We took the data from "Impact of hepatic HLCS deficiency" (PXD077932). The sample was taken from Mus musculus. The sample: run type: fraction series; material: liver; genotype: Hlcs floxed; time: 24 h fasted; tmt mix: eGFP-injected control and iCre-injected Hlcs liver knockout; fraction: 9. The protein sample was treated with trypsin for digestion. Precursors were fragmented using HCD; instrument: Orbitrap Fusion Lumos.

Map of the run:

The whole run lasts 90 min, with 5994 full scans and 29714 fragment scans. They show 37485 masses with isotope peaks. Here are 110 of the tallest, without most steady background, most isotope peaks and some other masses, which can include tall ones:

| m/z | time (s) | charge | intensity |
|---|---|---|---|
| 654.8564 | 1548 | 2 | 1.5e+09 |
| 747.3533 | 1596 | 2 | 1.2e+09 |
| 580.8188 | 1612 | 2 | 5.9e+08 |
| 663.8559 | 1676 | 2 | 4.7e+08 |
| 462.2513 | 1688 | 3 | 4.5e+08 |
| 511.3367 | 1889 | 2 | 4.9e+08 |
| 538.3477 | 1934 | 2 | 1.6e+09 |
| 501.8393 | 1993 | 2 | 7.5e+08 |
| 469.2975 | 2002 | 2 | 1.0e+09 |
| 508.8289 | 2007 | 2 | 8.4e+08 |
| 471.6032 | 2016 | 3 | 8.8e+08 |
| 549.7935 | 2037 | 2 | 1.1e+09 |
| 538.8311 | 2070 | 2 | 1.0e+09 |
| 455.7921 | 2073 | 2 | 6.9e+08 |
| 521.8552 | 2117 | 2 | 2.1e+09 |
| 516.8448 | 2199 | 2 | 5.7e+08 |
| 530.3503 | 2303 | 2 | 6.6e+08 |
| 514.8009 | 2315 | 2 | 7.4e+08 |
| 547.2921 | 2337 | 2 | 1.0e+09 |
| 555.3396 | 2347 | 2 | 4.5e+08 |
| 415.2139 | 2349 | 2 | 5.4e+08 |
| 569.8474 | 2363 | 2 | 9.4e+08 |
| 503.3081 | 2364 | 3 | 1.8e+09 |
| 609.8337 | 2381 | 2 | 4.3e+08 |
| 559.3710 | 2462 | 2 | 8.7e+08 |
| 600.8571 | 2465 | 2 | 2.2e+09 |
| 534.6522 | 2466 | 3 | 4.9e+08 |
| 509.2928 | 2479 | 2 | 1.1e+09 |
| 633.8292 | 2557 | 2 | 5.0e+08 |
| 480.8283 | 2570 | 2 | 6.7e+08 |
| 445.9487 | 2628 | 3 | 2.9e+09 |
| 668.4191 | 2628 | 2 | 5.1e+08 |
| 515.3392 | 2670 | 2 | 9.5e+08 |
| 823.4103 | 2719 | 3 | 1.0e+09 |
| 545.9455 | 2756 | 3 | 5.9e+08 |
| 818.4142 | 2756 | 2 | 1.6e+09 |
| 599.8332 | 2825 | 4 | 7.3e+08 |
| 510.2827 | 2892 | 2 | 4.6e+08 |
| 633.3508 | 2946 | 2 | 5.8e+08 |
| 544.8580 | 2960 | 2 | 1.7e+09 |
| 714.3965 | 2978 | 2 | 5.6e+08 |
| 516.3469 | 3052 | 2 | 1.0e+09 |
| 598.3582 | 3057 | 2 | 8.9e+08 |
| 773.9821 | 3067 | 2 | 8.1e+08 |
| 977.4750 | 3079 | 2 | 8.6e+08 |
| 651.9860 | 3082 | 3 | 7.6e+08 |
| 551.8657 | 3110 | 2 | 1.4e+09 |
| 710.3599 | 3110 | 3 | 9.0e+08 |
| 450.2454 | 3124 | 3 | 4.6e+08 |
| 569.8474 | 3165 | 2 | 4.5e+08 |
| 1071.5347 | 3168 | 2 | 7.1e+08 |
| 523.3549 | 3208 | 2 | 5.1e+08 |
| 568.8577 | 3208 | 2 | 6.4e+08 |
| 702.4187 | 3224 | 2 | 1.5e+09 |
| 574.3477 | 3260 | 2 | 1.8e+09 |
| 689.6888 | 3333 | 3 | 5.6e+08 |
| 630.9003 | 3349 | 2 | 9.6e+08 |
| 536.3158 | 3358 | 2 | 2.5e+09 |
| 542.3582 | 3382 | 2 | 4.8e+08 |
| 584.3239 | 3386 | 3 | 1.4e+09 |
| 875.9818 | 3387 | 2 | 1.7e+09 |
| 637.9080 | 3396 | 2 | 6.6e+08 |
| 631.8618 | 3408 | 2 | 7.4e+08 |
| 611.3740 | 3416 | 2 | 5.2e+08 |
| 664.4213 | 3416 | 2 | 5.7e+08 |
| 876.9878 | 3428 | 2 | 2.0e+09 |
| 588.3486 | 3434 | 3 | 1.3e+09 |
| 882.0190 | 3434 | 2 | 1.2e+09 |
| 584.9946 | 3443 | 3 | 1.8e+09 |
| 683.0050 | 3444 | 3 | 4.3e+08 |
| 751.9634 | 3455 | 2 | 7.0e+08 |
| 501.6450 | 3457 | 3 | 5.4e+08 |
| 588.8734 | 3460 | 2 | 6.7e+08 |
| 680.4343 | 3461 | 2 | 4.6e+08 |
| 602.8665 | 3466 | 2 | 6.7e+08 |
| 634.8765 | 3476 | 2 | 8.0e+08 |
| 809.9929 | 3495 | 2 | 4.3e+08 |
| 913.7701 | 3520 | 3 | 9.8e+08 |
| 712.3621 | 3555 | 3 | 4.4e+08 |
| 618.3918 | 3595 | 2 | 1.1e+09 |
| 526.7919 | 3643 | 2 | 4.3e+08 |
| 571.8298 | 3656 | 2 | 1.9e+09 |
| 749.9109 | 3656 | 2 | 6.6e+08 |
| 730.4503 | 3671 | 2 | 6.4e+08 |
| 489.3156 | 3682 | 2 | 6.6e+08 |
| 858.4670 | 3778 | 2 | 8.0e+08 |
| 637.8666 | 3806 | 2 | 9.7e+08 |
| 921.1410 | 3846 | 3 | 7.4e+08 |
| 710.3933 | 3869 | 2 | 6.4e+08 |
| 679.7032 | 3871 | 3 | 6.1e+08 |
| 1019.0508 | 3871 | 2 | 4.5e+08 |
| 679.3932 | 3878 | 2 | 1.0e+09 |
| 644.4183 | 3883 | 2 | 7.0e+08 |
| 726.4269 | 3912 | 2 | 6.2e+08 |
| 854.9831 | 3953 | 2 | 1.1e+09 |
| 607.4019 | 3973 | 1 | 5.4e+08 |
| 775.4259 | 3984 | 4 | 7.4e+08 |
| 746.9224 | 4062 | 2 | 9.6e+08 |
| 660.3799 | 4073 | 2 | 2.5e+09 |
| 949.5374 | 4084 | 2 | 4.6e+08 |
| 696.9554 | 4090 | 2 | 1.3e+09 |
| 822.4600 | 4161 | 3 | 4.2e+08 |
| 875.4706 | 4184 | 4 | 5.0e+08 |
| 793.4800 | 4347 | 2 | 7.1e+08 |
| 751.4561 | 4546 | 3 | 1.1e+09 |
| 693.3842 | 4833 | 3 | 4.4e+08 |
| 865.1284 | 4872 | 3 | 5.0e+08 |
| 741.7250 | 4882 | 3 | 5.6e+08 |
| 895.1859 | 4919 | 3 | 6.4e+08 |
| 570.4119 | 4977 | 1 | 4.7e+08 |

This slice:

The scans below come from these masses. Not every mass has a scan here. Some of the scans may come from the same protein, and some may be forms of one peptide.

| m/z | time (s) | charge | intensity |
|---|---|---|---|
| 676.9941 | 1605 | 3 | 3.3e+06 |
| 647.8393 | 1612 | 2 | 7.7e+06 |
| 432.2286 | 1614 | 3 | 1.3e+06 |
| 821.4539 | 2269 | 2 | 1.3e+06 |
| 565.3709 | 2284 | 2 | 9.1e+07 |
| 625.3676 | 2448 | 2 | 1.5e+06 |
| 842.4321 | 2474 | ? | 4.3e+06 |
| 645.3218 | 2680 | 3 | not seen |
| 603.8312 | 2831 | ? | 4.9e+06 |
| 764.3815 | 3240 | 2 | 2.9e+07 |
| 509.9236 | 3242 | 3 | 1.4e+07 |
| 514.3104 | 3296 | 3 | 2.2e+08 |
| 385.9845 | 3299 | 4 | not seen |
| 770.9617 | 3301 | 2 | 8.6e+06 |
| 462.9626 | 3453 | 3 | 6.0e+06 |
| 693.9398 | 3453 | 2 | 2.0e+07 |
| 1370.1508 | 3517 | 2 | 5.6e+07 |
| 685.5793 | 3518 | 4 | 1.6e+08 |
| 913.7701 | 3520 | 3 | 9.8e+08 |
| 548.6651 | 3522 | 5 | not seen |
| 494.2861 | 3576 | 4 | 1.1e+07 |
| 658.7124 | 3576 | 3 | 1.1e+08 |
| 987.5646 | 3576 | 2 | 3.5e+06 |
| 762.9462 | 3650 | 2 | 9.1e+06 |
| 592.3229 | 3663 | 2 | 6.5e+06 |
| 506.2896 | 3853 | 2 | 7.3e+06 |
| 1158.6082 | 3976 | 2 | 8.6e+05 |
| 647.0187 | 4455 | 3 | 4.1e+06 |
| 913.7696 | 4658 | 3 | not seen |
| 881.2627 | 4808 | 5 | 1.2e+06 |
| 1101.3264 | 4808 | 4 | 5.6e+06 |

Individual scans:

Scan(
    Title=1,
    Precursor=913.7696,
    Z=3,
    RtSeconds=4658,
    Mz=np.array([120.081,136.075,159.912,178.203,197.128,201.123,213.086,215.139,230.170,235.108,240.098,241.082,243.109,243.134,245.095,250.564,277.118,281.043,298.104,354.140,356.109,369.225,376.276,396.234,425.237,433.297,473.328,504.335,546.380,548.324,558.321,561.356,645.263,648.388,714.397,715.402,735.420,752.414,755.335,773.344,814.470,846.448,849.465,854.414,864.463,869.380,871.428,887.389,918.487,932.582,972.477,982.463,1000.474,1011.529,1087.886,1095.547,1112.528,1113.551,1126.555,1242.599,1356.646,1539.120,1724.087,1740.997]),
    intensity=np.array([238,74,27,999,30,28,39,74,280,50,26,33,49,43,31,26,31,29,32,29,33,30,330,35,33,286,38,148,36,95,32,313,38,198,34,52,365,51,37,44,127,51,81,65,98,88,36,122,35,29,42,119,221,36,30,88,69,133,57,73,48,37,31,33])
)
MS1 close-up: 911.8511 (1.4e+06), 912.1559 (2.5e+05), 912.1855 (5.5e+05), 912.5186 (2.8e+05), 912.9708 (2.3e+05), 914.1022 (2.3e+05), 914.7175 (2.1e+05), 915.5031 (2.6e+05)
Peak identities: [(120.081, "immonium F"), (136.075, "immonium Y"), (215.139, "a2"), (230.170, "intact tag"), (243.109, "int GGQ"), (243.134, "b2"), (277.118, "int FE"), (376.276, "y1"), (433.297, "y2"), (504.335, "y3"), (561.356, "y4"), (648.388, "y5"), (735.420, "y6"), (755.335, "b6-H2O"), (773.344, "b6"), (846.448, "y7-H2O"), (864.463, "y7"), (869.380, "b7-H2O"), (887.389, "b7"), (972.477, "a8"), (982.463, "b8-H2O"), (1000.474, "b8"), (1011.529, "y8"), (1095.547, "b9-H2O"), (1113.551, "b9"), (1126.555, "y9"), (1242.599, "b10"), (1356.646, "b12")]
Possible sequences:
* EIETYHNLLEGGQEDFESSGAGK(+229.16): 99%
Protein: Keratin, type I cytoskeletal 9 (KRT9, P35527, Homo sapiens) (or a close relative), a common contaminant

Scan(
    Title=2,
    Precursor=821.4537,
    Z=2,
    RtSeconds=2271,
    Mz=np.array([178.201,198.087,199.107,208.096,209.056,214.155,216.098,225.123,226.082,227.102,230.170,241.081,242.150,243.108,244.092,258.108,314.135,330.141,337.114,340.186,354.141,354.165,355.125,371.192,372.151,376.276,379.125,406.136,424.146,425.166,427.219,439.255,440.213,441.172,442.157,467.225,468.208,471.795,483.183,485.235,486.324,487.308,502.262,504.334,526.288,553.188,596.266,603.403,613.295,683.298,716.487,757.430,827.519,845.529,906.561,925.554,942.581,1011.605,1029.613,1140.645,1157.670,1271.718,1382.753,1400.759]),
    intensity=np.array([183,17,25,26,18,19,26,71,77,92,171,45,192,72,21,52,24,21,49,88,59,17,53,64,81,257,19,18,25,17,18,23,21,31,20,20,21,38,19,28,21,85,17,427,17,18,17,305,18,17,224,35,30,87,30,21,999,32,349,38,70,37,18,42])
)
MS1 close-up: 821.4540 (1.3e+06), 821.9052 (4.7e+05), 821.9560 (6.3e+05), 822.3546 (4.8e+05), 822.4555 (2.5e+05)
Peak identities: [(198.087, "int QS-H2O"), (199.107, "int PE-CO"), (214.155, "a2"), (216.098, "int QS"), (225.123, "b2-NH3"), (226.082, "int EN-H2O"), (227.102, "int PE"), (230.170, "intact tag"), (242.150, "b2"), (243.108, "int NQ"), (244.092, "int EN"), (258.108, "int QE"), (314.135, "int SPE"), (330.141, "int NQS"), (340.186, "int PEL"), (354.141, "int QEN-H2O"), (354.165, "b3-NH3"), (371.192, "b3"), (372.151, "int QEN"), (376.276, "y1"), (427.219, "int SPEL"), (439.255, "int PELV"), (467.225, "b4-H2O"), (468.208, "b4-NH3"), (471.795, "y6(2+)"), (485.235, "b4"), (486.324, "y2-H2O"), (487.308, "y2-NH3"), (504.334, "y2"), (596.266, "b5-NH3"), (603.403, "y3"), (613.295, "b5"), (683.298, "b6-NH3"), (716.487, "y4"), (827.519, "y5-H2O"), (845.529, "y5"), (925.554, "y6-NH3"), (942.581, "y6"), (1011.605, "y7-H2O"), (1029.613, "y7"), (1140.645, "y8-NH3"), (1157.670, "y8"), (1271.718, "y9"), (1382.753, "y10-H2O"), (1400.759, "y10")]
Possible sequences:
* LQENQSPELVQK(+229.16): 99%
Protein: Protein OS-9 (Os9, Q8K2C7)

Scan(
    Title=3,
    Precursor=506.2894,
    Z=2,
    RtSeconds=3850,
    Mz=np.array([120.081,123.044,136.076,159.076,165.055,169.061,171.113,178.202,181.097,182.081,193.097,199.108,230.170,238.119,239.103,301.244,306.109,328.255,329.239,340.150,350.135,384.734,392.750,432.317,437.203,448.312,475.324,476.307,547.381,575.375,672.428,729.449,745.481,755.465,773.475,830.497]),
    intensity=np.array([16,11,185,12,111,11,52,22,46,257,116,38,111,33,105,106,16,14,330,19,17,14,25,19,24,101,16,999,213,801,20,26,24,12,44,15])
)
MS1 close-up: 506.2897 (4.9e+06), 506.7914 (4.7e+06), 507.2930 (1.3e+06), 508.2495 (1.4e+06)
Peak identities: [(120.081, "immonium F"), (136.076, "immonium Y"), (159.076, "int TG"), (171.113, "int PT-CO"), (181.097, "int PT-H2O"), (182.081, "y1"), (199.108, "int PT"), (230.170, "intact tag"), (239.103, "y2"), (301.244, "a1"), (329.239, "b1"), (340.150, "y3"), (437.203, "y4"), (448.312, "a2"), (476.307, "b2"), (547.381, "a3"), (575.375, "b3"), (672.428, "b4"), (745.481, "a5"), (755.465, "b5-H2O"), (773.475, "b5"), (830.497, "b6")]
Possible sequences:
* (+229.16)-VFVPTGY: 99%
Protein: Epoxide hydrolase 1 (Ephx1, Q9D379)

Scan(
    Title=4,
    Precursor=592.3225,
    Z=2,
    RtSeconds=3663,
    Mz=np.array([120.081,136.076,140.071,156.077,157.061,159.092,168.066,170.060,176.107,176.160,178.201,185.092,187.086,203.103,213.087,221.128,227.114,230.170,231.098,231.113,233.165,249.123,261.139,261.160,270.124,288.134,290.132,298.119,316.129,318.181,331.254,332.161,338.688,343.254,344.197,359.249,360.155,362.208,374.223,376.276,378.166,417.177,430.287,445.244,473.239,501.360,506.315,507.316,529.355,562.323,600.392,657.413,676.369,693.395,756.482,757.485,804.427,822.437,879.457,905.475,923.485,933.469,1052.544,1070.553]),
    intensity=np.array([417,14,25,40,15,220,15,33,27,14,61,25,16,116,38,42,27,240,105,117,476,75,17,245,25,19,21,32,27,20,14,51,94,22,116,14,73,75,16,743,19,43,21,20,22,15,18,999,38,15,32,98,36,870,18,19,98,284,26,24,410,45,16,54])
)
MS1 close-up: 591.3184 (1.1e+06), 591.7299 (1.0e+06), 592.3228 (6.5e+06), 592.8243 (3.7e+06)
Peak identities: [(120.081, "immonium F"), (159.092, "immonium W"), (203.103, "int TE-CO"), (213.087, "int TE-H2O"), (221.128, "int FT-CO"), (230.170, "intact tag"), (231.098, "int TE"), (231.113, "int FT-H2O"), (233.165, "a2"), (249.123, "int FT"), (261.160, "b2"), (288.134, "int EW-CO"), (298.119, "int EW-H2O"), (316.129, "int EW"), (344.197, "b3-H2O"), (359.249, "y1-NH3"), (360.155, "int FTE-H2O"), (362.208, "b3"), (376.276, "y1"), (378.166, "int FTE"), (417.177, "int TEW"), (473.239, "b4-H2O"), (507.316, "y2"), (676.369, "y3-NH3"), (693.395, "y3"), (804.427, "y4-H2O"), (822.437, "y4"), (905.475, "y5-H2O"), (923.485, "y5"), (1052.544, "y6-H2O"), (1070.553, "y6")]
Possible sequences:
* IFTEWMK(+229.16): 99%
Protein: Acetyl-coenzyme A synthetase, cytoplasmic (Acss2, Q9QXG4)

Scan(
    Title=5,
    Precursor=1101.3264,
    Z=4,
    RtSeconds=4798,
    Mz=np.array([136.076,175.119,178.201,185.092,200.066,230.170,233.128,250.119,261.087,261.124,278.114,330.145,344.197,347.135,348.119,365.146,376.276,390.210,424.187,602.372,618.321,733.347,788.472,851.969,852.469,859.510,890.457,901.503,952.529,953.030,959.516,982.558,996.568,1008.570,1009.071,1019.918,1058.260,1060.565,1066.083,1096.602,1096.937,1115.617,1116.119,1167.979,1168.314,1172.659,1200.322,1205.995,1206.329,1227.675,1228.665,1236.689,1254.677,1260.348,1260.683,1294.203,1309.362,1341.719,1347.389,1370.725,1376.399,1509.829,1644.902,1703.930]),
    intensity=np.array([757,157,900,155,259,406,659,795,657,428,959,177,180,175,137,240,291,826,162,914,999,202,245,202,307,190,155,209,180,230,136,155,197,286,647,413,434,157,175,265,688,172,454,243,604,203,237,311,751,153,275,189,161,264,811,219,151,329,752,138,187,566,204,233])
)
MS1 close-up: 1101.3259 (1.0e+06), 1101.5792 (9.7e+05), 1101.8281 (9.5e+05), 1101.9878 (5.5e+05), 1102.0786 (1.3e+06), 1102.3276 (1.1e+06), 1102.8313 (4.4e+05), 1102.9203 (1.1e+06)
Peak identities: [(136.076, "immonium Y"), (175.119, "y1"), (230.170, "intact tag"), (250.119, "a2"), (261.087, "b2-NH3"), (278.114, "b2"), (347.135, "b3-H2O"), (348.119, "b3-NH3"), (365.146, "b3"), (390.210, "y3"), (424.187, "int PYY"), (618.321, "y5"), (733.347, "y6"), (851.969, "y13(2+)"), (852.469, "y13(2+)+i"), (901.503, "y14(2+)"), (959.516, "y8"), (1008.570, "y16(2+)"), (1009.071, "y16(2+)+i"), (1060.565, "y9"), (1066.083, "y17(2+)"), (1115.617, "y18(2+)"), (1227.675, "y20-NH3(2+)")]
Possible sequences:
* NYSPYYNTIDDLK(+229.16)DQIVDLTVGNNK(+229.16)TLLDIDNTR: 90%
Protein: Keratin, type I cytoskeletal 9 (KRT9, P35527, Homo sapiens) (or a close relative), a common contaminant

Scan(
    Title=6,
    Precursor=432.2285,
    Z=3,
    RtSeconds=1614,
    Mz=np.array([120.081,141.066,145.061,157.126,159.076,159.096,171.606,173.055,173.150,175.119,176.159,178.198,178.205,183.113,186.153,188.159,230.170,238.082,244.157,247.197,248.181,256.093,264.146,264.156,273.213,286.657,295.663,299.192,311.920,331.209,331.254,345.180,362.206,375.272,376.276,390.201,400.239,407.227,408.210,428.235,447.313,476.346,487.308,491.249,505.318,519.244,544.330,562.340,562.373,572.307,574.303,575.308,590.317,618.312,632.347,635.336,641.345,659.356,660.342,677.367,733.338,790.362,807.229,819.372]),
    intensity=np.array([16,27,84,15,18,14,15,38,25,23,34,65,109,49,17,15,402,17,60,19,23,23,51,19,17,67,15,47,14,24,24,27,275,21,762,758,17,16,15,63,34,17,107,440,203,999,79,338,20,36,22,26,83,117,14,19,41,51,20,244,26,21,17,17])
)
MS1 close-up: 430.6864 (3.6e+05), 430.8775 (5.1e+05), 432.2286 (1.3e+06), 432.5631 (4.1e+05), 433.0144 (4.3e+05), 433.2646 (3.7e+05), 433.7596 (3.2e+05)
Peak identities: [(145.061, "int N(+0.98)G-CO"), (173.055, "int N(+0.98)G"), (230.170, "intact tag"), (244.157, "y2-H2O(2+)"), (362.206, "a1"), (376.276, "y1"), (390.201, "b1"), (487.308, "y2-H2O"), (491.249, "a2"), (505.318, "y2"), (519.244, "b2"), (544.330, "y3-H2O"), (562.340, "y3"), (590.317, "a3"), (618.312, "b3"), (659.356, "y4-H2O"), (660.342, "y4-NH3"), (677.367, "y4"), (733.338, "b4"), (790.362, "b5")]
Possible sequences:
* (+229.16)-C(+57.02)EVN(+0.98)GEK(+229.16): 99%
Protein: Glutathione peroxidase 1 (Gpx1, P11352)

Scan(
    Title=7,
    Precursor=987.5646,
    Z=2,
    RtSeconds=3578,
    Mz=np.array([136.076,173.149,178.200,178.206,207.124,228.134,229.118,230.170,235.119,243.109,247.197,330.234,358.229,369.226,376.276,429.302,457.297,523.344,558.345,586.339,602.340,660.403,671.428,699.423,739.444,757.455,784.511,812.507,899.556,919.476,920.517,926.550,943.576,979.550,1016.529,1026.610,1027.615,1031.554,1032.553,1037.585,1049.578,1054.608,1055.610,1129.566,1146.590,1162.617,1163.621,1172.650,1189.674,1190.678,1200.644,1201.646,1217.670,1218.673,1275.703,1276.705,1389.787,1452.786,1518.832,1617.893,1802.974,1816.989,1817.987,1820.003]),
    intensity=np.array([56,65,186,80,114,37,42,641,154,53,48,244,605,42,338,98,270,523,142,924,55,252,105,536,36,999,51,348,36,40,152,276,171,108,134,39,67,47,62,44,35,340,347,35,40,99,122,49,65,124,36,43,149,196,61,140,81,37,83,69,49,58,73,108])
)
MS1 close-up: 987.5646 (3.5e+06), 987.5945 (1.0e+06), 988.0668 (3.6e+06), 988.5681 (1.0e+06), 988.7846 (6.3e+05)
Peak identities: [(136.076, "immonium Y"), (207.124, "int PH-CO"), (228.134, "int LN"), (229.118, "int VE"), (230.170, "intact tag"), (235.119, "int PH"), (243.109, "int NQ"), (330.234, "a1"), (358.229, "b1"), (376.276, "y1"), (429.302, "a2"), (457.297, "b2"), (523.344, "y2"), (558.345, "a3"), (586.339, "b3"), (660.403, "y3"), (671.428, "a4"), (699.423, "b4"), (739.444, "y4-H2O"), (757.455, "y4"), (784.511, "a5"), (812.507, "b5"), (920.517, "y5"), (926.550, "b6"), (1026.610, "a7"), (1031.554, "y6-NH3"), (1037.585, "b7-NH3"), (1054.608, "b7"), (1055.610, "b7+i"), (1162.617, "y7"), (1163.621, "y7+i"), (1189.674, "a8"), (1200.644, "b8-NH3"), (1201.646, "b8-NH3+i"), (1217.670, "b8"), (1218.673, "b8+i"), (1275.703, "y8")]
Possible sequences:
* (+229.16)-QVEILNQYPHFK(+229.16): 99%
Protein: Epoxide hydrolase 1 (Ephx1, Q9D379)

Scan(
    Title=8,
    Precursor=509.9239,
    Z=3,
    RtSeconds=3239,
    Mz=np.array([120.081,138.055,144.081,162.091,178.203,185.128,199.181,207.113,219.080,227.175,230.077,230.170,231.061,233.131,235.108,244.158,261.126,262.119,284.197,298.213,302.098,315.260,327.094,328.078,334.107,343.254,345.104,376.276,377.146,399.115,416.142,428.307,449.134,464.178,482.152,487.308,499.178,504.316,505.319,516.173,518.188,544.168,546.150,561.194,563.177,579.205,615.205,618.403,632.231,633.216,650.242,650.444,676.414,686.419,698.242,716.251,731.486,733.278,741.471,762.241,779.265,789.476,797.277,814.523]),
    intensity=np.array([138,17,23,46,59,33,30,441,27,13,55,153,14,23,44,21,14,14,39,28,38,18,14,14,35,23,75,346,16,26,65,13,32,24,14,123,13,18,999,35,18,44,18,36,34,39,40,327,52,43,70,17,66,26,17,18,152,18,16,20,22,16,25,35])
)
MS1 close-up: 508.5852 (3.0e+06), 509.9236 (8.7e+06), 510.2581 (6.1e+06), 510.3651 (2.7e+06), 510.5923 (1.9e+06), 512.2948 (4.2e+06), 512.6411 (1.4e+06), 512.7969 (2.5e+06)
Peak identities: [(120.081, "immonium F"), (199.181, "int LI-CO"), (207.113, "a2"), (219.080, "int AM(+15.99)"), (227.175, "int LI"), (230.077, "int ND"), (230.170, "intact tag"), (231.061, "int DD"), (233.131, "int M(+15.99)L-CO"), (235.108, "b2"), (244.158, "y2-H2O(2+)"), (261.126, "int M(+15.99)L"), (262.119, "int FN"), (302.098, "int DDA"), (334.107, "int DAM(+15.99)"), (345.104, "int NDD"), (376.276, "y1"), (377.146, "int FND"), (416.142, "int NDDA"), (449.134, "int DDAM(+15.99)"), (464.178, "b4"), (487.308, "y2-H2O"), (505.319, "y2"), (561.194, "b5-H2O"), (579.205, "b5"), (618.403, "y3"), (632.231, "b6-H2O"), (633.216, "b6-NH3"), (650.242, "b6"), (731.486, "y4"), (733.278, "b7-CH4SO"), (779.265, "b7-H2O"), (797.277, "b7"), (814.523, "y5-CH4SO")]
Possible sequences:
* SFNDDAM(+15.99)LIEK(+229.16): 99%
Protein: Methylcrotonoyl-CoA carboxylase subunit alpha, mitochondrial (Mccc1, Q99MR8)

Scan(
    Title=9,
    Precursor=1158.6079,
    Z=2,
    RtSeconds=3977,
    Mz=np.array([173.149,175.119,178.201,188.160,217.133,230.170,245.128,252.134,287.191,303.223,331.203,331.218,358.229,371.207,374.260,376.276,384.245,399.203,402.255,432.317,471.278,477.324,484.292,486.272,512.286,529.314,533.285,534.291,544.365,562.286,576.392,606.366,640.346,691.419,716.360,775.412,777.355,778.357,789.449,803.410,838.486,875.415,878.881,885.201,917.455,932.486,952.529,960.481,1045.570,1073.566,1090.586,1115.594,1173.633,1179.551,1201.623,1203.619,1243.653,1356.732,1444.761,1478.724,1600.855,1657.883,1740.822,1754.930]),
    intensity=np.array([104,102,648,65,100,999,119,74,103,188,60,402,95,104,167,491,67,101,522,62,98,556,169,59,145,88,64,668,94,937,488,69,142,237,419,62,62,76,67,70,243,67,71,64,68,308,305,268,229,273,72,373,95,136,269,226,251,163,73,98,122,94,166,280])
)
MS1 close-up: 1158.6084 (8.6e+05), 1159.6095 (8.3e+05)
Peak identities: [(217.133, "int PF-CO"), (230.170, "intact tag"), (245.128, "int PF"), (252.134, "int PGP"), (303.223, "a1"), (331.218, "b1"), (374.260, "a2"), (376.276, "y1"), (384.245, "b2-H2O"), (399.203, "int PGPF"), (402.255, "b2"), (477.324, "y2"), (486.272, "int PFLQ"), (512.286, "int PGPFL"), (534.291, "a3"), (562.286, "b3"), (576.392, "y3"), (640.346, "int PGPFLQ"), (691.419, "y4"), (716.360, "b5"), (838.486, "y5"), (932.486, "a7"), (952.529, "y6"), (960.481, "b7"), (1045.570, "a8"), (1073.566, "b8"), (1115.594, "y7"), (1173.633, "a9"), (1201.623, "b9"), (1243.653, "y8"), (1356.732, "y9"), (1478.724, "b11"), (1600.855, "y11"), (1657.883, "y12"), (1740.822, "b13"), (1754.930, "y13")]
Possible sequences:
* (+229.16)-TAC(+57.02)PGPFLQYNFDVTK(+229.16): 99%
Protein: Acetyl-coenzyme A synthetase, cytoplasmic (Acss2, Q9QXG4)

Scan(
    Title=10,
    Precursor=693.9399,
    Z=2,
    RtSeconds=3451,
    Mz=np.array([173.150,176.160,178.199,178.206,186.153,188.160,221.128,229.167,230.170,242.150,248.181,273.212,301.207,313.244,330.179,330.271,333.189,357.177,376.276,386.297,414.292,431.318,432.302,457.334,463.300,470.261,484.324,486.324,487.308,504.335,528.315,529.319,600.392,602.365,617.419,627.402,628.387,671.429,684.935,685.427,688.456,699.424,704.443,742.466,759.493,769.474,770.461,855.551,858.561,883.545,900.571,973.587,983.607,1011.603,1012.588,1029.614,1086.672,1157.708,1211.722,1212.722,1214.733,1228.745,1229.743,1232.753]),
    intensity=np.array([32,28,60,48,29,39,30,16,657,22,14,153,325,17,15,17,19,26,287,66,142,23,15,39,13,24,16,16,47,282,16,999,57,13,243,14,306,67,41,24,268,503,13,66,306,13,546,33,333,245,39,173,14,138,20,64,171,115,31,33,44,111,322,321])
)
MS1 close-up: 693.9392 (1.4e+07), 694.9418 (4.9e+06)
Peak identities: [(230.170, "intact tag"), (242.150, "int LQ"), (273.212, "a1"), (301.207, "b1"), (357.177, "int DVAA"), (376.276, "y1"), (386.297, "a2"), (414.292, "b2"), (486.324, "y2-H2O"), (487.308, "y2-NH3"), (504.335, "y2"), (529.319, "b3"), (600.392, "y3-NH3"), (617.419, "y3"), (628.387, "b4"), (671.429, "y4-NH3"), (684.935, "precursor-H2O(2+)"), (685.427, "precursor-NH3(2+)"), (688.456, "y4"), (699.424, "b5"), (742.466, "y5-NH3"), (759.493, "y5"), (770.461, "b6"), (855.551, "a7"), (858.561, "y6"), (883.545, "b7"), (973.587, "y7"), (983.607, "a8"), (1011.603, "b8"), (1086.672, "y8")]
Possible sequences:
* (+229.16)-ALDVAALQK(+229.16): 99%
Protein: Transmembrane protein 214 (Tmem214, Q8BM55)

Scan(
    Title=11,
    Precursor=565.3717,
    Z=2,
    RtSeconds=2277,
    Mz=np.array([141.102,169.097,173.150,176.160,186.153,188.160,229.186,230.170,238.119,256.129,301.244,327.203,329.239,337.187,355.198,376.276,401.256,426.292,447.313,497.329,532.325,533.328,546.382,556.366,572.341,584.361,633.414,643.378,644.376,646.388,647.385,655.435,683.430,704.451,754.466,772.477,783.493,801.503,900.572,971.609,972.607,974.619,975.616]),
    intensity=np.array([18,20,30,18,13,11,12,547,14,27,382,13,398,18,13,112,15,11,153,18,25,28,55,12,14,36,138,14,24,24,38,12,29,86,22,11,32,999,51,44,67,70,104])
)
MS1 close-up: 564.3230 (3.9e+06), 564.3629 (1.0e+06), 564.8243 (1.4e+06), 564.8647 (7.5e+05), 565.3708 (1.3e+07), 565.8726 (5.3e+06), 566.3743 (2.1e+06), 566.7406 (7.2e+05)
Peak identities: [(141.102, "int PA-CO"), (169.097, "int PA"), (230.170, "intact tag"), (238.119, "int PAS-H2O"), (256.129, "int PAS"), (301.244, "a1"), (329.239, "b1"), (355.198, "int PASV"), (376.276, "y1"), (401.256, "y6(2+)"), (426.292, "b2"), (447.313, "y2"), (497.329, "b3"), (546.382, "y3"), (556.366, "precursor-H2O(2+)"), (584.361, "b4"), (633.414, "y4"), (655.435, "a5"), (683.430, "b5"), (704.451, "y5"), (754.466, "b6"), (783.493, "y6-H2O"), (801.503, "y6")]
Possible sequences:
* (+229.16)-VPASVAK(+229.16): 99%
Protein: Mitochondrial antiviral-signaling protein (Mavs, Q8VCF0)

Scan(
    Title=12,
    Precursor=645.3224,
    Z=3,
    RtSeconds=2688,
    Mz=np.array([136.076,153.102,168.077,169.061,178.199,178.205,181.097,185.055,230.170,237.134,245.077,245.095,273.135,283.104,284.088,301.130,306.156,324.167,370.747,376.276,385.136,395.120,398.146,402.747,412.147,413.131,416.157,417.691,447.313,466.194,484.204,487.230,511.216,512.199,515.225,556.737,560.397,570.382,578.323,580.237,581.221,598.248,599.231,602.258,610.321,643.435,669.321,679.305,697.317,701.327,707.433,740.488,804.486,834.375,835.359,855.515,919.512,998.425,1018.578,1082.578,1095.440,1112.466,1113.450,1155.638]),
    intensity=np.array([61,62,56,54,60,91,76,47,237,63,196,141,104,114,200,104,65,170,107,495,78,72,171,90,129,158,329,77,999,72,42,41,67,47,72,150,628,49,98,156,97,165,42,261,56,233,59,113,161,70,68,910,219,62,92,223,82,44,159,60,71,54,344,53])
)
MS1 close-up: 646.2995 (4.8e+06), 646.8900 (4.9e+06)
Peak identities: [(136.076, "immonium Y"), (168.077, "b2-H2O"), (169.061, "b2-NH3"), (230.170, "intact tag"), (237.134, "int VH"), (245.077, "int DE"), (245.095, "int PM(+15.99)"), (273.135, "int HY-CO"), (283.104, "b3-H2O"), (284.088, "b3-NH3"), (301.130, "int HY"), (306.156, "int SVH-H2O"), (324.167, "int SVH"), (370.747, "y5-CH4SO(2+)"), (376.276, "y1"), (402.747, "y5(2+)"), (412.147, "b4-H2O"), (413.131, "b4-NH3"), (416.157, "int HYD"), (417.691, "b8-H2O(2+)"), (447.313, "y2"), (487.230, "int SVHY"), (511.216, "b5-H2O"), (512.199, "b5-NH3"), (515.225, "int VHYD"), (556.737, "b10-H2O(2+)"), (560.397, "y3"), (578.323, "y8-CH4SO(2+)"), (598.248, "b6-H2O"), (599.231, "b6-NH3"), (610.321, "y8(2+)"), (643.435, "y4-CH4SO"), (697.317, "b7-H2O"), (707.433, "y4"), (740.488, "y5-CH4SO"), (804.486, "y5"), (834.375, "b8-H2O"), (835.359, "b8-NH3"), (855.515, "y6-CH4SO"), (919.512, "y6"), (998.425, "b9-NH3"), (1018.578, "y7-CH4SO"), (1082.578, "y7"), (1112.466, "b10-H2O"), (1113.450, "b10-NH3"), (1155.638, "y8-CH4SO")]
Possible sequences:
* QGDEVSVHYDPM(+15.99)IAK(+229.16): 99%
Protein: Methylcrotonoyl-CoA carboxylase subunit alpha, mitochondrial (Mccc1, Q99MR8)

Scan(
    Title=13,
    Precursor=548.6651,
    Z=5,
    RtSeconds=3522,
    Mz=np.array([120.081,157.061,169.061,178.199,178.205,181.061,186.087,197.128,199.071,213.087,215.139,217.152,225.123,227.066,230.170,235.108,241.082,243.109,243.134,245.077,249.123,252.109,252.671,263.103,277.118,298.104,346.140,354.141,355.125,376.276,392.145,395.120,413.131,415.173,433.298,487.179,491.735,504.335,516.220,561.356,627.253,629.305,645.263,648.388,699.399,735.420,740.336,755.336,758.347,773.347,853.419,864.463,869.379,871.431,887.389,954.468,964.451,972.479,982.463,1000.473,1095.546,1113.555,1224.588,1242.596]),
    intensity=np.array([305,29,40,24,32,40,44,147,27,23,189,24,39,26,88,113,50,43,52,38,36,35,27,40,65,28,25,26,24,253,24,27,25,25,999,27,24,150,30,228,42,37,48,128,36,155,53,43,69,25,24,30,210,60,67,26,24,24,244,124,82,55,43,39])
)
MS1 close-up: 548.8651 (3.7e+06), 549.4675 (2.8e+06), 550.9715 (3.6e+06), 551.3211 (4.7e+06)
The same neutral mass as scan 1, in a different charge state, but 19 min earlier. Recurring here: that scan's b10, y1, y2, y3, y4, y5, y6 and y7.
Peak identities: [(120.081, "immonium F"), (186.087, "int GQ"), (215.139, "a2"), (217.152, "y2(2+)"), (225.123, "b2-H2O"), (227.066, "int ED-H2O"), (230.170, "intact tag"), (235.108, "int DF-CO"), (243.109, "int GGQ"), (243.134, "b2"), (245.077, "int ED"), (249.123, "int FE-CO"), (252.109, "int HN"), (252.671, "y3(2+)"), (263.103, "int DF"), (277.118, "int FE"), (376.276, "y1"), (392.145, "int EDF"), (415.173, "int YHN"), (433.298, "y2"), (491.735, "b8-H2O(2+)"), (504.335, "y3"), (516.220, "int TYHN"), (561.356, "y4"), (648.388, "y5"), (735.420, "y6"), (755.336, "b6-H2O"), (773.347, "b6"), (864.463, "y7"), (869.379, "b7-H2O"), (887.389, "b7"), (972.479, "a8"), (982.463, "b8-H2O"), (1000.473, "b8"), (1095.546, "b9-H2O"), (1113.555, "b9"), (1224.588, "b10-H2O"), (1242.596, "b10")]
Possible sequences:
* EIETYHNLLEGGQEDFESSGAGK(+229.16): 99%
Protein: Keratin, type I cytoskeletal 9 (KRT9, P35527, Homo sapiens) (or a close relative), a common contaminant

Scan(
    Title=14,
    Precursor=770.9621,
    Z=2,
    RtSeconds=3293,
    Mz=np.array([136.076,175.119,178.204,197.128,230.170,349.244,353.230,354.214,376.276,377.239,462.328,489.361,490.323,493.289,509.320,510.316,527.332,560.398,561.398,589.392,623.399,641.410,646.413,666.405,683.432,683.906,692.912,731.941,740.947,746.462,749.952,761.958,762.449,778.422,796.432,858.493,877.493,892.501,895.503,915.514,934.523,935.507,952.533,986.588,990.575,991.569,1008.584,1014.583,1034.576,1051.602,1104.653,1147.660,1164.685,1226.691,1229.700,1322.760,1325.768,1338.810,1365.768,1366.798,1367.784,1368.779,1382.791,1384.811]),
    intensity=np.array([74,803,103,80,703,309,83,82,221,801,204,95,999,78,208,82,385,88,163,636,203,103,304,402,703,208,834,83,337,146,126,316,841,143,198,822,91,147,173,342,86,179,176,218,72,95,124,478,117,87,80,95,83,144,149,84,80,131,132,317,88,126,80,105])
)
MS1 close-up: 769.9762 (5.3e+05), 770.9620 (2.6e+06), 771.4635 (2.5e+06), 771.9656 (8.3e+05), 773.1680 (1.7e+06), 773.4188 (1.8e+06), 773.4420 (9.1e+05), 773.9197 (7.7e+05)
Peak identities: [(175.119, "y1"), (197.128, "int VP"), (230.170, "intact tag"), (349.244, "a1"), (353.230, "int PVR"), (377.239, "b1"), (462.328, "a2"), (490.323, "b2"), (510.316, "y4-NH3"), (561.398, "a3"), (589.392, "b3"), (646.413, "b4"), (666.405, "y6-NH3"), (683.432, "y6"), (683.906, "b11(2+)"), (761.958, "precursor-H2O(2+)"), (762.449, "precursor-NH3(2+)"), (858.493, "b6"), (877.493, "y8-H2O"), (895.503, "y8"), (915.514, "b7"), (934.523, "y9-H2O"), (935.507, "y9-NH3"), (952.533, "y9"), (986.588, "a8"), (1014.583, "b8"), (1034.576, "y10-NH3"), (1051.602, "y10"), (1147.660, "y11-NH3"), (1164.685, "y11"), (1338.810, "a11"), (1366.798, "b11")]
Possible sequences:
* (+229.16)-FLVGPDGVPVRR: 99%
Protein: Glutathione peroxidase 1 (Gpx1, P11352)

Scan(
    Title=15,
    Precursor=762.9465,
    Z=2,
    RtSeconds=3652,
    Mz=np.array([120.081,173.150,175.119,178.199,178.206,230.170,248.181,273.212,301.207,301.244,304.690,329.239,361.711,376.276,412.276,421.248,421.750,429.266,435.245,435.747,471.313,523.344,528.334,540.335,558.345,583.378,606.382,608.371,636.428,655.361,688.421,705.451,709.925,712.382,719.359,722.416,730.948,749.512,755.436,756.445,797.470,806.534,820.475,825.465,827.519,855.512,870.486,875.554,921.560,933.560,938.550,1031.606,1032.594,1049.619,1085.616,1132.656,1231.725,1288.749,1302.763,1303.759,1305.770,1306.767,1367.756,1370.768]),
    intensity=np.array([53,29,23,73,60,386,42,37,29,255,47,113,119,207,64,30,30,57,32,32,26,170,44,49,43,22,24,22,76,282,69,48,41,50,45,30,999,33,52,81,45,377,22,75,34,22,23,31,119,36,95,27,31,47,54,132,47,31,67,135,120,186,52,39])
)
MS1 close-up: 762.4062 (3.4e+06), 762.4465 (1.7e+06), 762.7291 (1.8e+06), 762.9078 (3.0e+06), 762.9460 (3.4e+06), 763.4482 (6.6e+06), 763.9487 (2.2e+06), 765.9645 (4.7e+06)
Peak identities: [(120.081, "immonium F"), (230.170, "intact tag"), (273.212, "a1"), (301.207, "b1"), (376.276, "y1"), (429.266, "b2"), (523.344, "y2"), (528.334, "b3"), (606.382, "y3-CH4SO"), (705.451, "y4-CH4SO"), (730.948, "precursor-CH4SO(2+)"), (756.445, "b5"), (820.475, "y5-CH4SO"), (827.519, "a6"), (855.512, "b6"), (933.560, "y6-CH4SO"), (938.550, "b7-CH4SO"), (1085.616, "b8-CH4SO")]
Possible sequences:
* (+229.16)-AQVLDVM(+15.99)FK(+229.16): 90%
Protein: Lipopolysaccharide-binding protein (Lbp, Q61805)

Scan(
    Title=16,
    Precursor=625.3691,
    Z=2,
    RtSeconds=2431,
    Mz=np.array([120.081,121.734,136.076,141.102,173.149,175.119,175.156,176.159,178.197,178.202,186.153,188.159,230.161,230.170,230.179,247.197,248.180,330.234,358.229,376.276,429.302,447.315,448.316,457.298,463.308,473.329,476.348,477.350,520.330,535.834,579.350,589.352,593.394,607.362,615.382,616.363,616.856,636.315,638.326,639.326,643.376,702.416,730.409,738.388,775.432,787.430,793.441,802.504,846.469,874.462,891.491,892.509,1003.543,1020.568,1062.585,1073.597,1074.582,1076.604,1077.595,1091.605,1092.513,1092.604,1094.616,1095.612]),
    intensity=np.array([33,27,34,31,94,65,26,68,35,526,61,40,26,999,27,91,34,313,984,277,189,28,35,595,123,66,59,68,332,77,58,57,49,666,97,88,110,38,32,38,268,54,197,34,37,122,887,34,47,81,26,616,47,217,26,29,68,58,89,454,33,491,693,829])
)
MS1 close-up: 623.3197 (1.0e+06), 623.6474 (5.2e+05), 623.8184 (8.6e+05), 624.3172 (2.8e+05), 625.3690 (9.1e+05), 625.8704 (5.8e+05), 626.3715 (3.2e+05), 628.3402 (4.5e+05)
Peak identities: [(230.170, "intact tag"), (330.234, "a1"), (358.229, "b1"), (376.276, "y1"), (429.302, "a2"), (457.298, "b2"), (463.308, "y2"), (520.330, "y3"), (589.352, "y4-H2O"), (607.362, "y4"), (615.382, "a3"), (616.363, "precursor-H2O(2+)"), (616.856, "precursor-NH3(2+)"), (643.376, "b3"), (702.416, "a4"), (730.409, "b4"), (775.432, "y5-H2O"), (787.430, "b5"), (793.441, "y5"), (846.469, "a6"), (874.462, "b6"), (892.509, "y6")]
Possible sequences:
* (+229.16)-QVWSGSK(+229.16): 99%
Protein: Protein OS-9 (Os9, Q8K2C7)

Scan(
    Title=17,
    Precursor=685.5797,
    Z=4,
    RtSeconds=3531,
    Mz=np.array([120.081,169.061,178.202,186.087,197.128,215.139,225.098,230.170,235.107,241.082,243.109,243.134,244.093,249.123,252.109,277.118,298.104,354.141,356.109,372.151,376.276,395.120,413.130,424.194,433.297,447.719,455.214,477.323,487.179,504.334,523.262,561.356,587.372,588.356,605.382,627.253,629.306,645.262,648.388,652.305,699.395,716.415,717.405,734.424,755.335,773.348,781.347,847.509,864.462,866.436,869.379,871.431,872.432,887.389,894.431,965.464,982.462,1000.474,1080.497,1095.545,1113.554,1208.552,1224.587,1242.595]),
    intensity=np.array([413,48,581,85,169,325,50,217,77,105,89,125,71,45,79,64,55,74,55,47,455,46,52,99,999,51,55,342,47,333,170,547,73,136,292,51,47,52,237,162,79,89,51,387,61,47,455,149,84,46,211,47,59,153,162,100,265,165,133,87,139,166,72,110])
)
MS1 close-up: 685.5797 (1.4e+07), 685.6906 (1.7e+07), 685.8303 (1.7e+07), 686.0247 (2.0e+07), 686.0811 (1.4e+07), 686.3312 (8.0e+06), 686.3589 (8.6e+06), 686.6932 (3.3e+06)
The same neutral mass as scan 13, in a different charge state and at about the same time. The peaks in common include that scan's b9, b10, y1, y2, y3, y4, y5 and y7.
Peak identities: [(120.081, "immonium F"), (186.087, "int GQ"), (215.139, "a2"), (230.170, "intact tag"), (243.109, "int GGQ"), (243.134, "b2"), (244.093, "int EGG"), (249.123, "int FE-CO"), (252.109, "int HN"), (277.118, "int FE"), (372.151, "int EGGQ"), (376.276, "y1"), (433.297, "y2"), (455.214, "b4-H2O"), (504.334, "y3"), (561.356, "y4"), (648.388, "y5"), (717.405, "y6-H2O"), (755.335, "b6-H2O"), (773.348, "b6"), (864.462, "y7"), (869.379, "b7-H2O"), (887.389, "b7"), (982.462, "b8-H2O"), (1000.474, "b8"), (1095.545, "b9-H2O"), (1113.554, "b9"), (1224.587, "b10-H2O"), (1242.595, "b10")]
Possible sequences:
* EIETYHNLLEGGQEDFESSGAGK(+229.16): 99%
Protein: Keratin, type I cytoskeletal 9 (KRT9, P35527, Homo sapiens) (or a close relative), a common contaminant

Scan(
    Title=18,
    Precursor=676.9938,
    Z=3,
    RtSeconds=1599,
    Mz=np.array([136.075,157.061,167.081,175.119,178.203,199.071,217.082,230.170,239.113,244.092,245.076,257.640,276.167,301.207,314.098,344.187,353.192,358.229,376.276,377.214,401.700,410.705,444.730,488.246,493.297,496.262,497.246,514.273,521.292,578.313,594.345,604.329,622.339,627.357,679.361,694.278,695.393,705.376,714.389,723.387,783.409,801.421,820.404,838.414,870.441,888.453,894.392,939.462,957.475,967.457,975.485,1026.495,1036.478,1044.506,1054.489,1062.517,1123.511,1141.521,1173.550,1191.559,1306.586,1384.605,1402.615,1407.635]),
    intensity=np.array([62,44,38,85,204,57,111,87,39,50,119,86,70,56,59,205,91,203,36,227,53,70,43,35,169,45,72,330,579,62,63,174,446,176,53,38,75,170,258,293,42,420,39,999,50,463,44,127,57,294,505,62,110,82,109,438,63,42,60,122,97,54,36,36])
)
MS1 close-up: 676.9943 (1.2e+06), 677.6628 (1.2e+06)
Peak identities: [(136.075, "immonium Y"), (175.119, "y1"), (199.071, "int TD-H2O"), (217.082, "int TD"), (230.170, "intact tag"), (239.113, "int HT"), (245.076, "int DE"), (257.640, "y4(2+)"), (276.167, "y2"), (301.207, "b1"), (358.229, "b2"), (377.214, "y3"), (444.730, "y8(2+)"), (488.246, "y9(2+)"), (493.297, "a3"), (496.262, "y4-H2O"), (497.246, "y4-NH3"), (514.273, "y4"), (521.292, "b3"), (594.345, "a4"), (604.329, "b4-H2O"), (622.339, "b4"), (627.357, "y5"), (695.393, "a5"), (705.376, "b5-H2O"), (714.389, "y6"), (723.387, "b5"), (783.409, "y7-H2O"), (801.421, "y7"), (820.404, "b6-H2O"), (838.414, "b6"), (870.441, "y8-H2O"), (888.453, "y8"), (939.462, "a7"), (957.475, "y9-H2O"), (967.457, "b7"), (975.485, "y9"), (1026.495, "a8"), (1036.478, "b8-H2O"), (1044.506, "y10-H2O"), (1054.489, "b8"), (1062.517, "y10"), (1123.511, "b9-H2O"), (1141.521, "b9"), (1173.550, "y11-H2O"), (1191.559, "y11"), (1306.586, "y12"), (1384.605, "b12-H2O"), (1402.615, "b12"), (1407.635, "y13")]
Possible sequences:
* (+229.16)-AGYTTDESSSSSLHTTR: 99%
Protein: RNA-binding protein FXR2 (Fxr2, Q9WVR4)

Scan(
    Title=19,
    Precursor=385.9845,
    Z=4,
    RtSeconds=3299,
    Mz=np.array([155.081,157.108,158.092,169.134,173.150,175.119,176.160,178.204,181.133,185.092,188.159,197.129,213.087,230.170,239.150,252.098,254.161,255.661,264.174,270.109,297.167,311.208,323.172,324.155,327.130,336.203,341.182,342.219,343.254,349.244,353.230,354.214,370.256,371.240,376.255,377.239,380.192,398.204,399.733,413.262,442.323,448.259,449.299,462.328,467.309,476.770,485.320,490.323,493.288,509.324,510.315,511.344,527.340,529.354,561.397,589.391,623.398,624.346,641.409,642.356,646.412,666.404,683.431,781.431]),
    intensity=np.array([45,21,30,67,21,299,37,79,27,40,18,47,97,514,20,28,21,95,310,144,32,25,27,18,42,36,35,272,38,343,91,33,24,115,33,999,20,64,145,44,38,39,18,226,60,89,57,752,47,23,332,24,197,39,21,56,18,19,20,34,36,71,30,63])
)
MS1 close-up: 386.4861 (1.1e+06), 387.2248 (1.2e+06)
The same neutral mass as scan 14, at another charge and at about the same time. Shared peaks include that scan's b1, b2, b3, b4, y1 and y6.
Peak identities: [(155.081, "int GP"), (157.108, "y1-H2O"), (158.092, "y1-NH3"), (169.134, "int VP-CO"), (175.119, "y1"), (185.092, "int PD-CO"), (197.129, "int VP"), (213.087, "int PD"), (230.170, "intact tag"), (255.661, "y4-NH3(2+)"), (264.174, "y4(2+)"), (270.109, "int GPD"), (327.130, "int GPDG"), (342.219, "y6(2+)"), (349.244, "a1"), (353.230, "int PVR"), (377.239, "b1"), (399.733, "y7(2+)"), (413.262, "y3-NH3"), (448.259, "y8(2+)"), (462.328, "a2"), (476.770, "y9(2+)"), (490.323, "b2"), (510.315, "y4-NH3"), (527.340, "y4"), (561.397, "a3"), (589.391, "b3"), (646.412, "b4"), (666.404, "y6-NH3"), (683.431, "y6"), (781.431, "y7-NH3")]
Possible sequences:
* (+229.16)-FLVGPDGVPVRR: 99%
Protein: Glutathione peroxidase 1 (Gpx1, P11352)

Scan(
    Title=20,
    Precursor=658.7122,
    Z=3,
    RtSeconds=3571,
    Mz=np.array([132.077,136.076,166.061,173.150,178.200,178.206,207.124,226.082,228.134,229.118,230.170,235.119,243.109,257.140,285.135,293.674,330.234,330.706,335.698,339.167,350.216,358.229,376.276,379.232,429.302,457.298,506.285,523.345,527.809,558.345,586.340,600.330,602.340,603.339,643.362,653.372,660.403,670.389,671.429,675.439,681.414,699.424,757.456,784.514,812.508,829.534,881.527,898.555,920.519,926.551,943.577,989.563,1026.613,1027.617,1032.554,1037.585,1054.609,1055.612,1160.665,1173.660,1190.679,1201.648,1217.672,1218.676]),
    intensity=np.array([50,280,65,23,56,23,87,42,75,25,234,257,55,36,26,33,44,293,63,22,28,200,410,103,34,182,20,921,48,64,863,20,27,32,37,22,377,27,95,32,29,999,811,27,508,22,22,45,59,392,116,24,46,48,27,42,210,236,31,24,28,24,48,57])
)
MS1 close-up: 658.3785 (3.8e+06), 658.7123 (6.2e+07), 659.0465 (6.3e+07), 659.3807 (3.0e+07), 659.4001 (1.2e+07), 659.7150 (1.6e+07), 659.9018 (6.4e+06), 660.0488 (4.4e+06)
Same neutral mass as scan 7, in a different charge state and at about the same time. Shared peaks include that scan's b6, b7, b8, y1, y2, y3, y4 and y5.
Peak identities: [(136.076, "immonium Y"), (207.124, "int PH-CO"), (228.134, "int LN"), (229.118, "int VE"), (230.170, "intact tag"), (235.119, "int PH"), (243.109, "int NQ"), (257.140, "int HF-CO"), (285.135, "int HF"), (330.234, "a1"), (330.706, "y3(2+)"), (358.229, "b1"), (376.276, "y1"), (379.232, "y4(2+)"), (429.302, "a2"), (457.298, "b2"), (523.345, "y2"), (558.345, "a3"), (586.340, "b3"), (660.403, "y3"), (671.429, "a4"), (681.414, "b4-H2O"), (699.424, "b4"), (757.456, "y4"), (784.514, "a5"), (812.508, "b5"), (898.555, "a6"), (920.519, "y5"), (926.551, "b6"), (1026.613, "a7"), (1027.617, "a7+i"), (1037.585, "b7-NH3"), (1054.609, "b7"), (1055.612, "b7+i"), (1217.672, "b8"), (1218.676, "b8+i")]
Possible sequences:
* (+229.16)-QVEILNQYPHFK(+229.16): 99%
Protein: Epoxide hydrolase 1 (Ephx1, Q9D379)

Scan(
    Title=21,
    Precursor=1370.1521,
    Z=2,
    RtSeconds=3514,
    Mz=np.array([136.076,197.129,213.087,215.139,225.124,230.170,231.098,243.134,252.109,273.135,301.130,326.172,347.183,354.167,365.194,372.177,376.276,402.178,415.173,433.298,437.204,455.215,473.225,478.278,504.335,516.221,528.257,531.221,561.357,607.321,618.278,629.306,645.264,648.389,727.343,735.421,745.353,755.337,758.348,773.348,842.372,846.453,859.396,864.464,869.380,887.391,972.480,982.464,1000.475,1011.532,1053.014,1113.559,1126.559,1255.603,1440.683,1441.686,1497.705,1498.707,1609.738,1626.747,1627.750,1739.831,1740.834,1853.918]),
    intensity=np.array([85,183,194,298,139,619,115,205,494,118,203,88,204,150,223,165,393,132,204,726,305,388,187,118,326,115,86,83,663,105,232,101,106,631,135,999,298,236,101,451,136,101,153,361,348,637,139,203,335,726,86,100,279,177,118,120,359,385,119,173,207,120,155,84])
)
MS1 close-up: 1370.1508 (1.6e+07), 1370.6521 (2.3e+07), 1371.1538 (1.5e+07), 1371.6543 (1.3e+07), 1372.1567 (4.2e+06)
Same neutral mass as scan 17, in a different charge state and at about the same time. Recurring here: scan 17's b8, b9, y1, y2, y3, y4, y5 and y7.
Peak identities: [(136.076, "immonium Y"), (213.087, "int ET-H2O"), (215.139, "a2"), (225.124, "b2-H2O"), (230.170, "intact tag"), (231.098, "int ET"), (243.134, "b2"), (252.109, "int HN"), (273.135, "int YH-CO"), (301.130, "int YH"), (354.167, "b3-H2O"), (365.194, "int HNL"), (372.177, "b3"), (376.276, "y1"), (402.178, "int TYH"), (415.173, "int YHN"), (433.298, "y2"), (455.215, "b4-H2O"), (473.225, "b4"), (478.278, "int HNLL"), (504.335, "y3"), (516.221, "int TYHN"), (528.257, "int YHNL"), (531.221, "int ETYH"), (561.357, "y4"), (618.278, "b5-H2O"), (648.389, "y5"), (735.421, "y6"), (745.353, "a6"), (755.337, "b6-H2O"), (773.348, "b6"), (846.453, "y7-H2O"), (859.396, "a7"), (864.464, "y7"), (869.380, "b7-H2O"), (887.391, "b7"), (972.480, "a8"), (982.464, "b8-H2O"), (1000.475, "b8"), (1011.532, "y8"), (1113.559, "b9"), (1126.559, "y9"), (1255.603, "y10"), (1440.683, "y12"), (1441.686, "y12+i"), (1497.705, "y13"), (1498.707, "y13+i"), (1626.747, "y14"), (1627.750, "y14+i"), (1739.831, "y15"), (1740.834, "y15+i")]
Possible sequences:
* EIETYHNLLEGGQEDFESSGAGK(+229.16): 99%
Protein: Keratin, type I cytoskeletal 9 (KRT9, P35527, Homo sapiens) (or a close relative), a common contaminant

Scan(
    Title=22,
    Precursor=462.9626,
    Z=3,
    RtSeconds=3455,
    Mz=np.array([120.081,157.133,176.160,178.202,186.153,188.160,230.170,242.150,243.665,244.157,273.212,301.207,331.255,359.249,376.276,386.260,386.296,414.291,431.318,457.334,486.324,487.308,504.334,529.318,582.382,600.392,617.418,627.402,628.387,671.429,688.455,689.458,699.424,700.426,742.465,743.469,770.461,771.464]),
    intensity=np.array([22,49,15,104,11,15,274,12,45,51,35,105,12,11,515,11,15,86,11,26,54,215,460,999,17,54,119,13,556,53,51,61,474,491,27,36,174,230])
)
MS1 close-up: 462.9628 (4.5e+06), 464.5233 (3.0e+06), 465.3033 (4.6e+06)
Same neutral mass as scan 10, in a different charge state and at about the same time. Recurring here: scan 10's b3, b4, b5, b6, y1, y2, y3 and y4.
Peak identities: [(230.170, "intact tag"), (242.150, "int LQ"), (244.157, "y2-NH3(2+)"), (273.212, "a1"), (301.207, "b1"), (359.249, "y1-NH3"), (376.276, "y1"), (386.296, "a2"), (414.291, "b2"), (486.324, "y2-H2O"), (487.308, "y2-NH3"), (504.334, "y2"), (529.318, "b3"), (600.392, "y3-NH3"), (617.418, "y3"), (628.387, "b4"), (671.429, "y4-NH3"), (688.455, "y4"), (699.424, "b5"), (742.465, "y5-NH3"), (770.461, "b6")]
Possible sequences:
* (+229.16)-ALDVAALQK(+229.16): 99%
Protein: Transmembrane protein 214 (Tmem214, Q8BM55)

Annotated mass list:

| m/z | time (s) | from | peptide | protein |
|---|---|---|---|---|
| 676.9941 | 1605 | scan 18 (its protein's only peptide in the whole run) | (+229.16)-AGYTTDESSSSSLHTTR | Fxr2 (rests on one peptide) |
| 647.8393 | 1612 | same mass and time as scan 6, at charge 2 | (+229.16)-C(+57.02)EVN(+0.98)GEK(+229.16) | Gpx1 |
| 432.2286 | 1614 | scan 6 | (+229.16)-C(+57.02)EVN(+0.98)GEK(+229.16) | Gpx1 |
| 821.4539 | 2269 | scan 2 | LQENQSPELVQK(+229.16) | Os9 |
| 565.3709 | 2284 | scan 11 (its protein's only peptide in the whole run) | (+229.16)-VPASVAK(+229.16) | Mavs (rests on one peptide) |
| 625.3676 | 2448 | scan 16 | (+229.16)-QVWSGSK(+229.16) | Os9 |
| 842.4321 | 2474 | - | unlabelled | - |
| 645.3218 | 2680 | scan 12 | QGDEVSVHYDPM(+15.99)IAK(+229.16) | Mccc1 |
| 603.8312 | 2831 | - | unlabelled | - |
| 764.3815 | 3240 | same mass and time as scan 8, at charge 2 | SFNDDAM(+15.99)LIEK(+229.16) | Mccc1 |
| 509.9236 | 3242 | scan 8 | SFNDDAM(+15.99)LIEK(+229.16) | Mccc1 |
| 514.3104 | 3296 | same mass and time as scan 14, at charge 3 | (+229.16)-FLVGPDGVPVRR | Gpx1 |
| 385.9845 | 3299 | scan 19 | (+229.16)-FLVGPDGVPVRR | Gpx1 |
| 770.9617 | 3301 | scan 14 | (+229.16)-FLVGPDGVPVRR | Gpx1 |
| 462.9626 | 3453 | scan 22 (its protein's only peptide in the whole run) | (+229.16)-ALDVAALQK(+229.16) | Tmem214 (rests on one peptide) |
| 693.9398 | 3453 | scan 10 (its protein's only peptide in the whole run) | (+229.16)-ALDVAALQK(+229.16) | Tmem214 (rests on one peptide) |
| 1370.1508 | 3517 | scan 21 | EIETYHNLLEGGQEDFESSGAGK(+229.16) | KRT9 of Homo sapiens (or a close relative), a contaminant |
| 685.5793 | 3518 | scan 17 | EIETYHNLLEGGQEDFESSGAGK(+229.16) | KRT9 of Homo sapiens (or a close relative), a contaminant |
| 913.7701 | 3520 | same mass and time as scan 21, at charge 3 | EIETYHNLLEGGQEDFESSGAGK(+229.16) | KRT9 of Homo sapiens (or a close relative), a contaminant |
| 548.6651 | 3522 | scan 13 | EIETYHNLLEGGQEDFESSGAGK(+229.16) | KRT9 of Homo sapiens (or a close relative), a contaminant |
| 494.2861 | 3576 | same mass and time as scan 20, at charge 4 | (+229.16)-QVEILNQYPHFK(+229.16) | Ephx1 |
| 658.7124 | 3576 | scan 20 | (+229.16)-QVEILNQYPHFK(+229.16) | Ephx1 |
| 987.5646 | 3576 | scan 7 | (+229.16)-QVEILNQYPHFK(+229.16) | Ephx1 |
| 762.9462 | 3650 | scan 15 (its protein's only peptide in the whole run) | (+229.16)-AQVLDVM(+15.99)FK(+229.16) | Lbp (rests on one peptide) |
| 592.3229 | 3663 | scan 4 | IFTEWMK(+229.16) | Acss2 |
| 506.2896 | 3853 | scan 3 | (+229.16)-VFVPTGY | Ephx1 |
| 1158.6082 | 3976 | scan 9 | (+229.16)-TAC(+57.02)PGPFLQYNFDVTK(+229.16) | Acss2 |
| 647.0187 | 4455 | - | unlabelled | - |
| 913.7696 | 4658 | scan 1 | EIETYHNLLEGGQEDFESSGAGK(+229.16) | KRT9 of Homo sapiens (or a close relative), a contaminant |
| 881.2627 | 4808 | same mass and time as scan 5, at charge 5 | NYSPYYNTIDDLK(+229.16)DQIVDLTVGNNK(+229.16)TLLDIDNTR | KRT9 of Homo sapiens (or a close relative), a contaminant |
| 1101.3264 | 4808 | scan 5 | NYSPYYNTIDDLK(+229.16)DQIVDLTVGNNK(+229.16)TLLDIDNTR | KRT9 of Homo sapiens (or a close relative), a contaminant |

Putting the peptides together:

- Scans 1, 5, 13, 17 and 21: 2 peptides of Keratin, type I cytoskeletal 9 (KRT9, P35527, Homo sapiens), a common contaminant. These scans cover residues 200-233 and 450-472 of its 623 residues.
- Scans 2 and 16: 2 peptides of Protein OS-9 (Os9, Q8K2C7). These scans cover residues 282-288 and 509-520 of its 672 residues.
- Scans 3, 7 and 20: 2 peptides of Epoxide hydrolase 1 (Ephx1, Q9D379). These scans cover residues 106-117 and 392-398 of its 455 residues.
- Scans 4 and 9: 2 peptides of Acetyl-coenzyme A synthetase, cytoplasmic (Acss2, Q9QXG4). These scans cover residues 73-88 and 91-97 of its 701 residues.
- Scans 6, 14 and 19: 2 peptides of Glutathione peroxidase 1 (Gpx1, P11352). These scans cover residues 113-119 and 165-176 of its 201 residues.
- Scans 8 and 12: 2 peptides of Methylcrotonoyl-CoA carboxylase subunit alpha, mitochondrial (Mccc1, Q99MR8). These scans cover residues 234-244 and 418-432 of its 717 residues.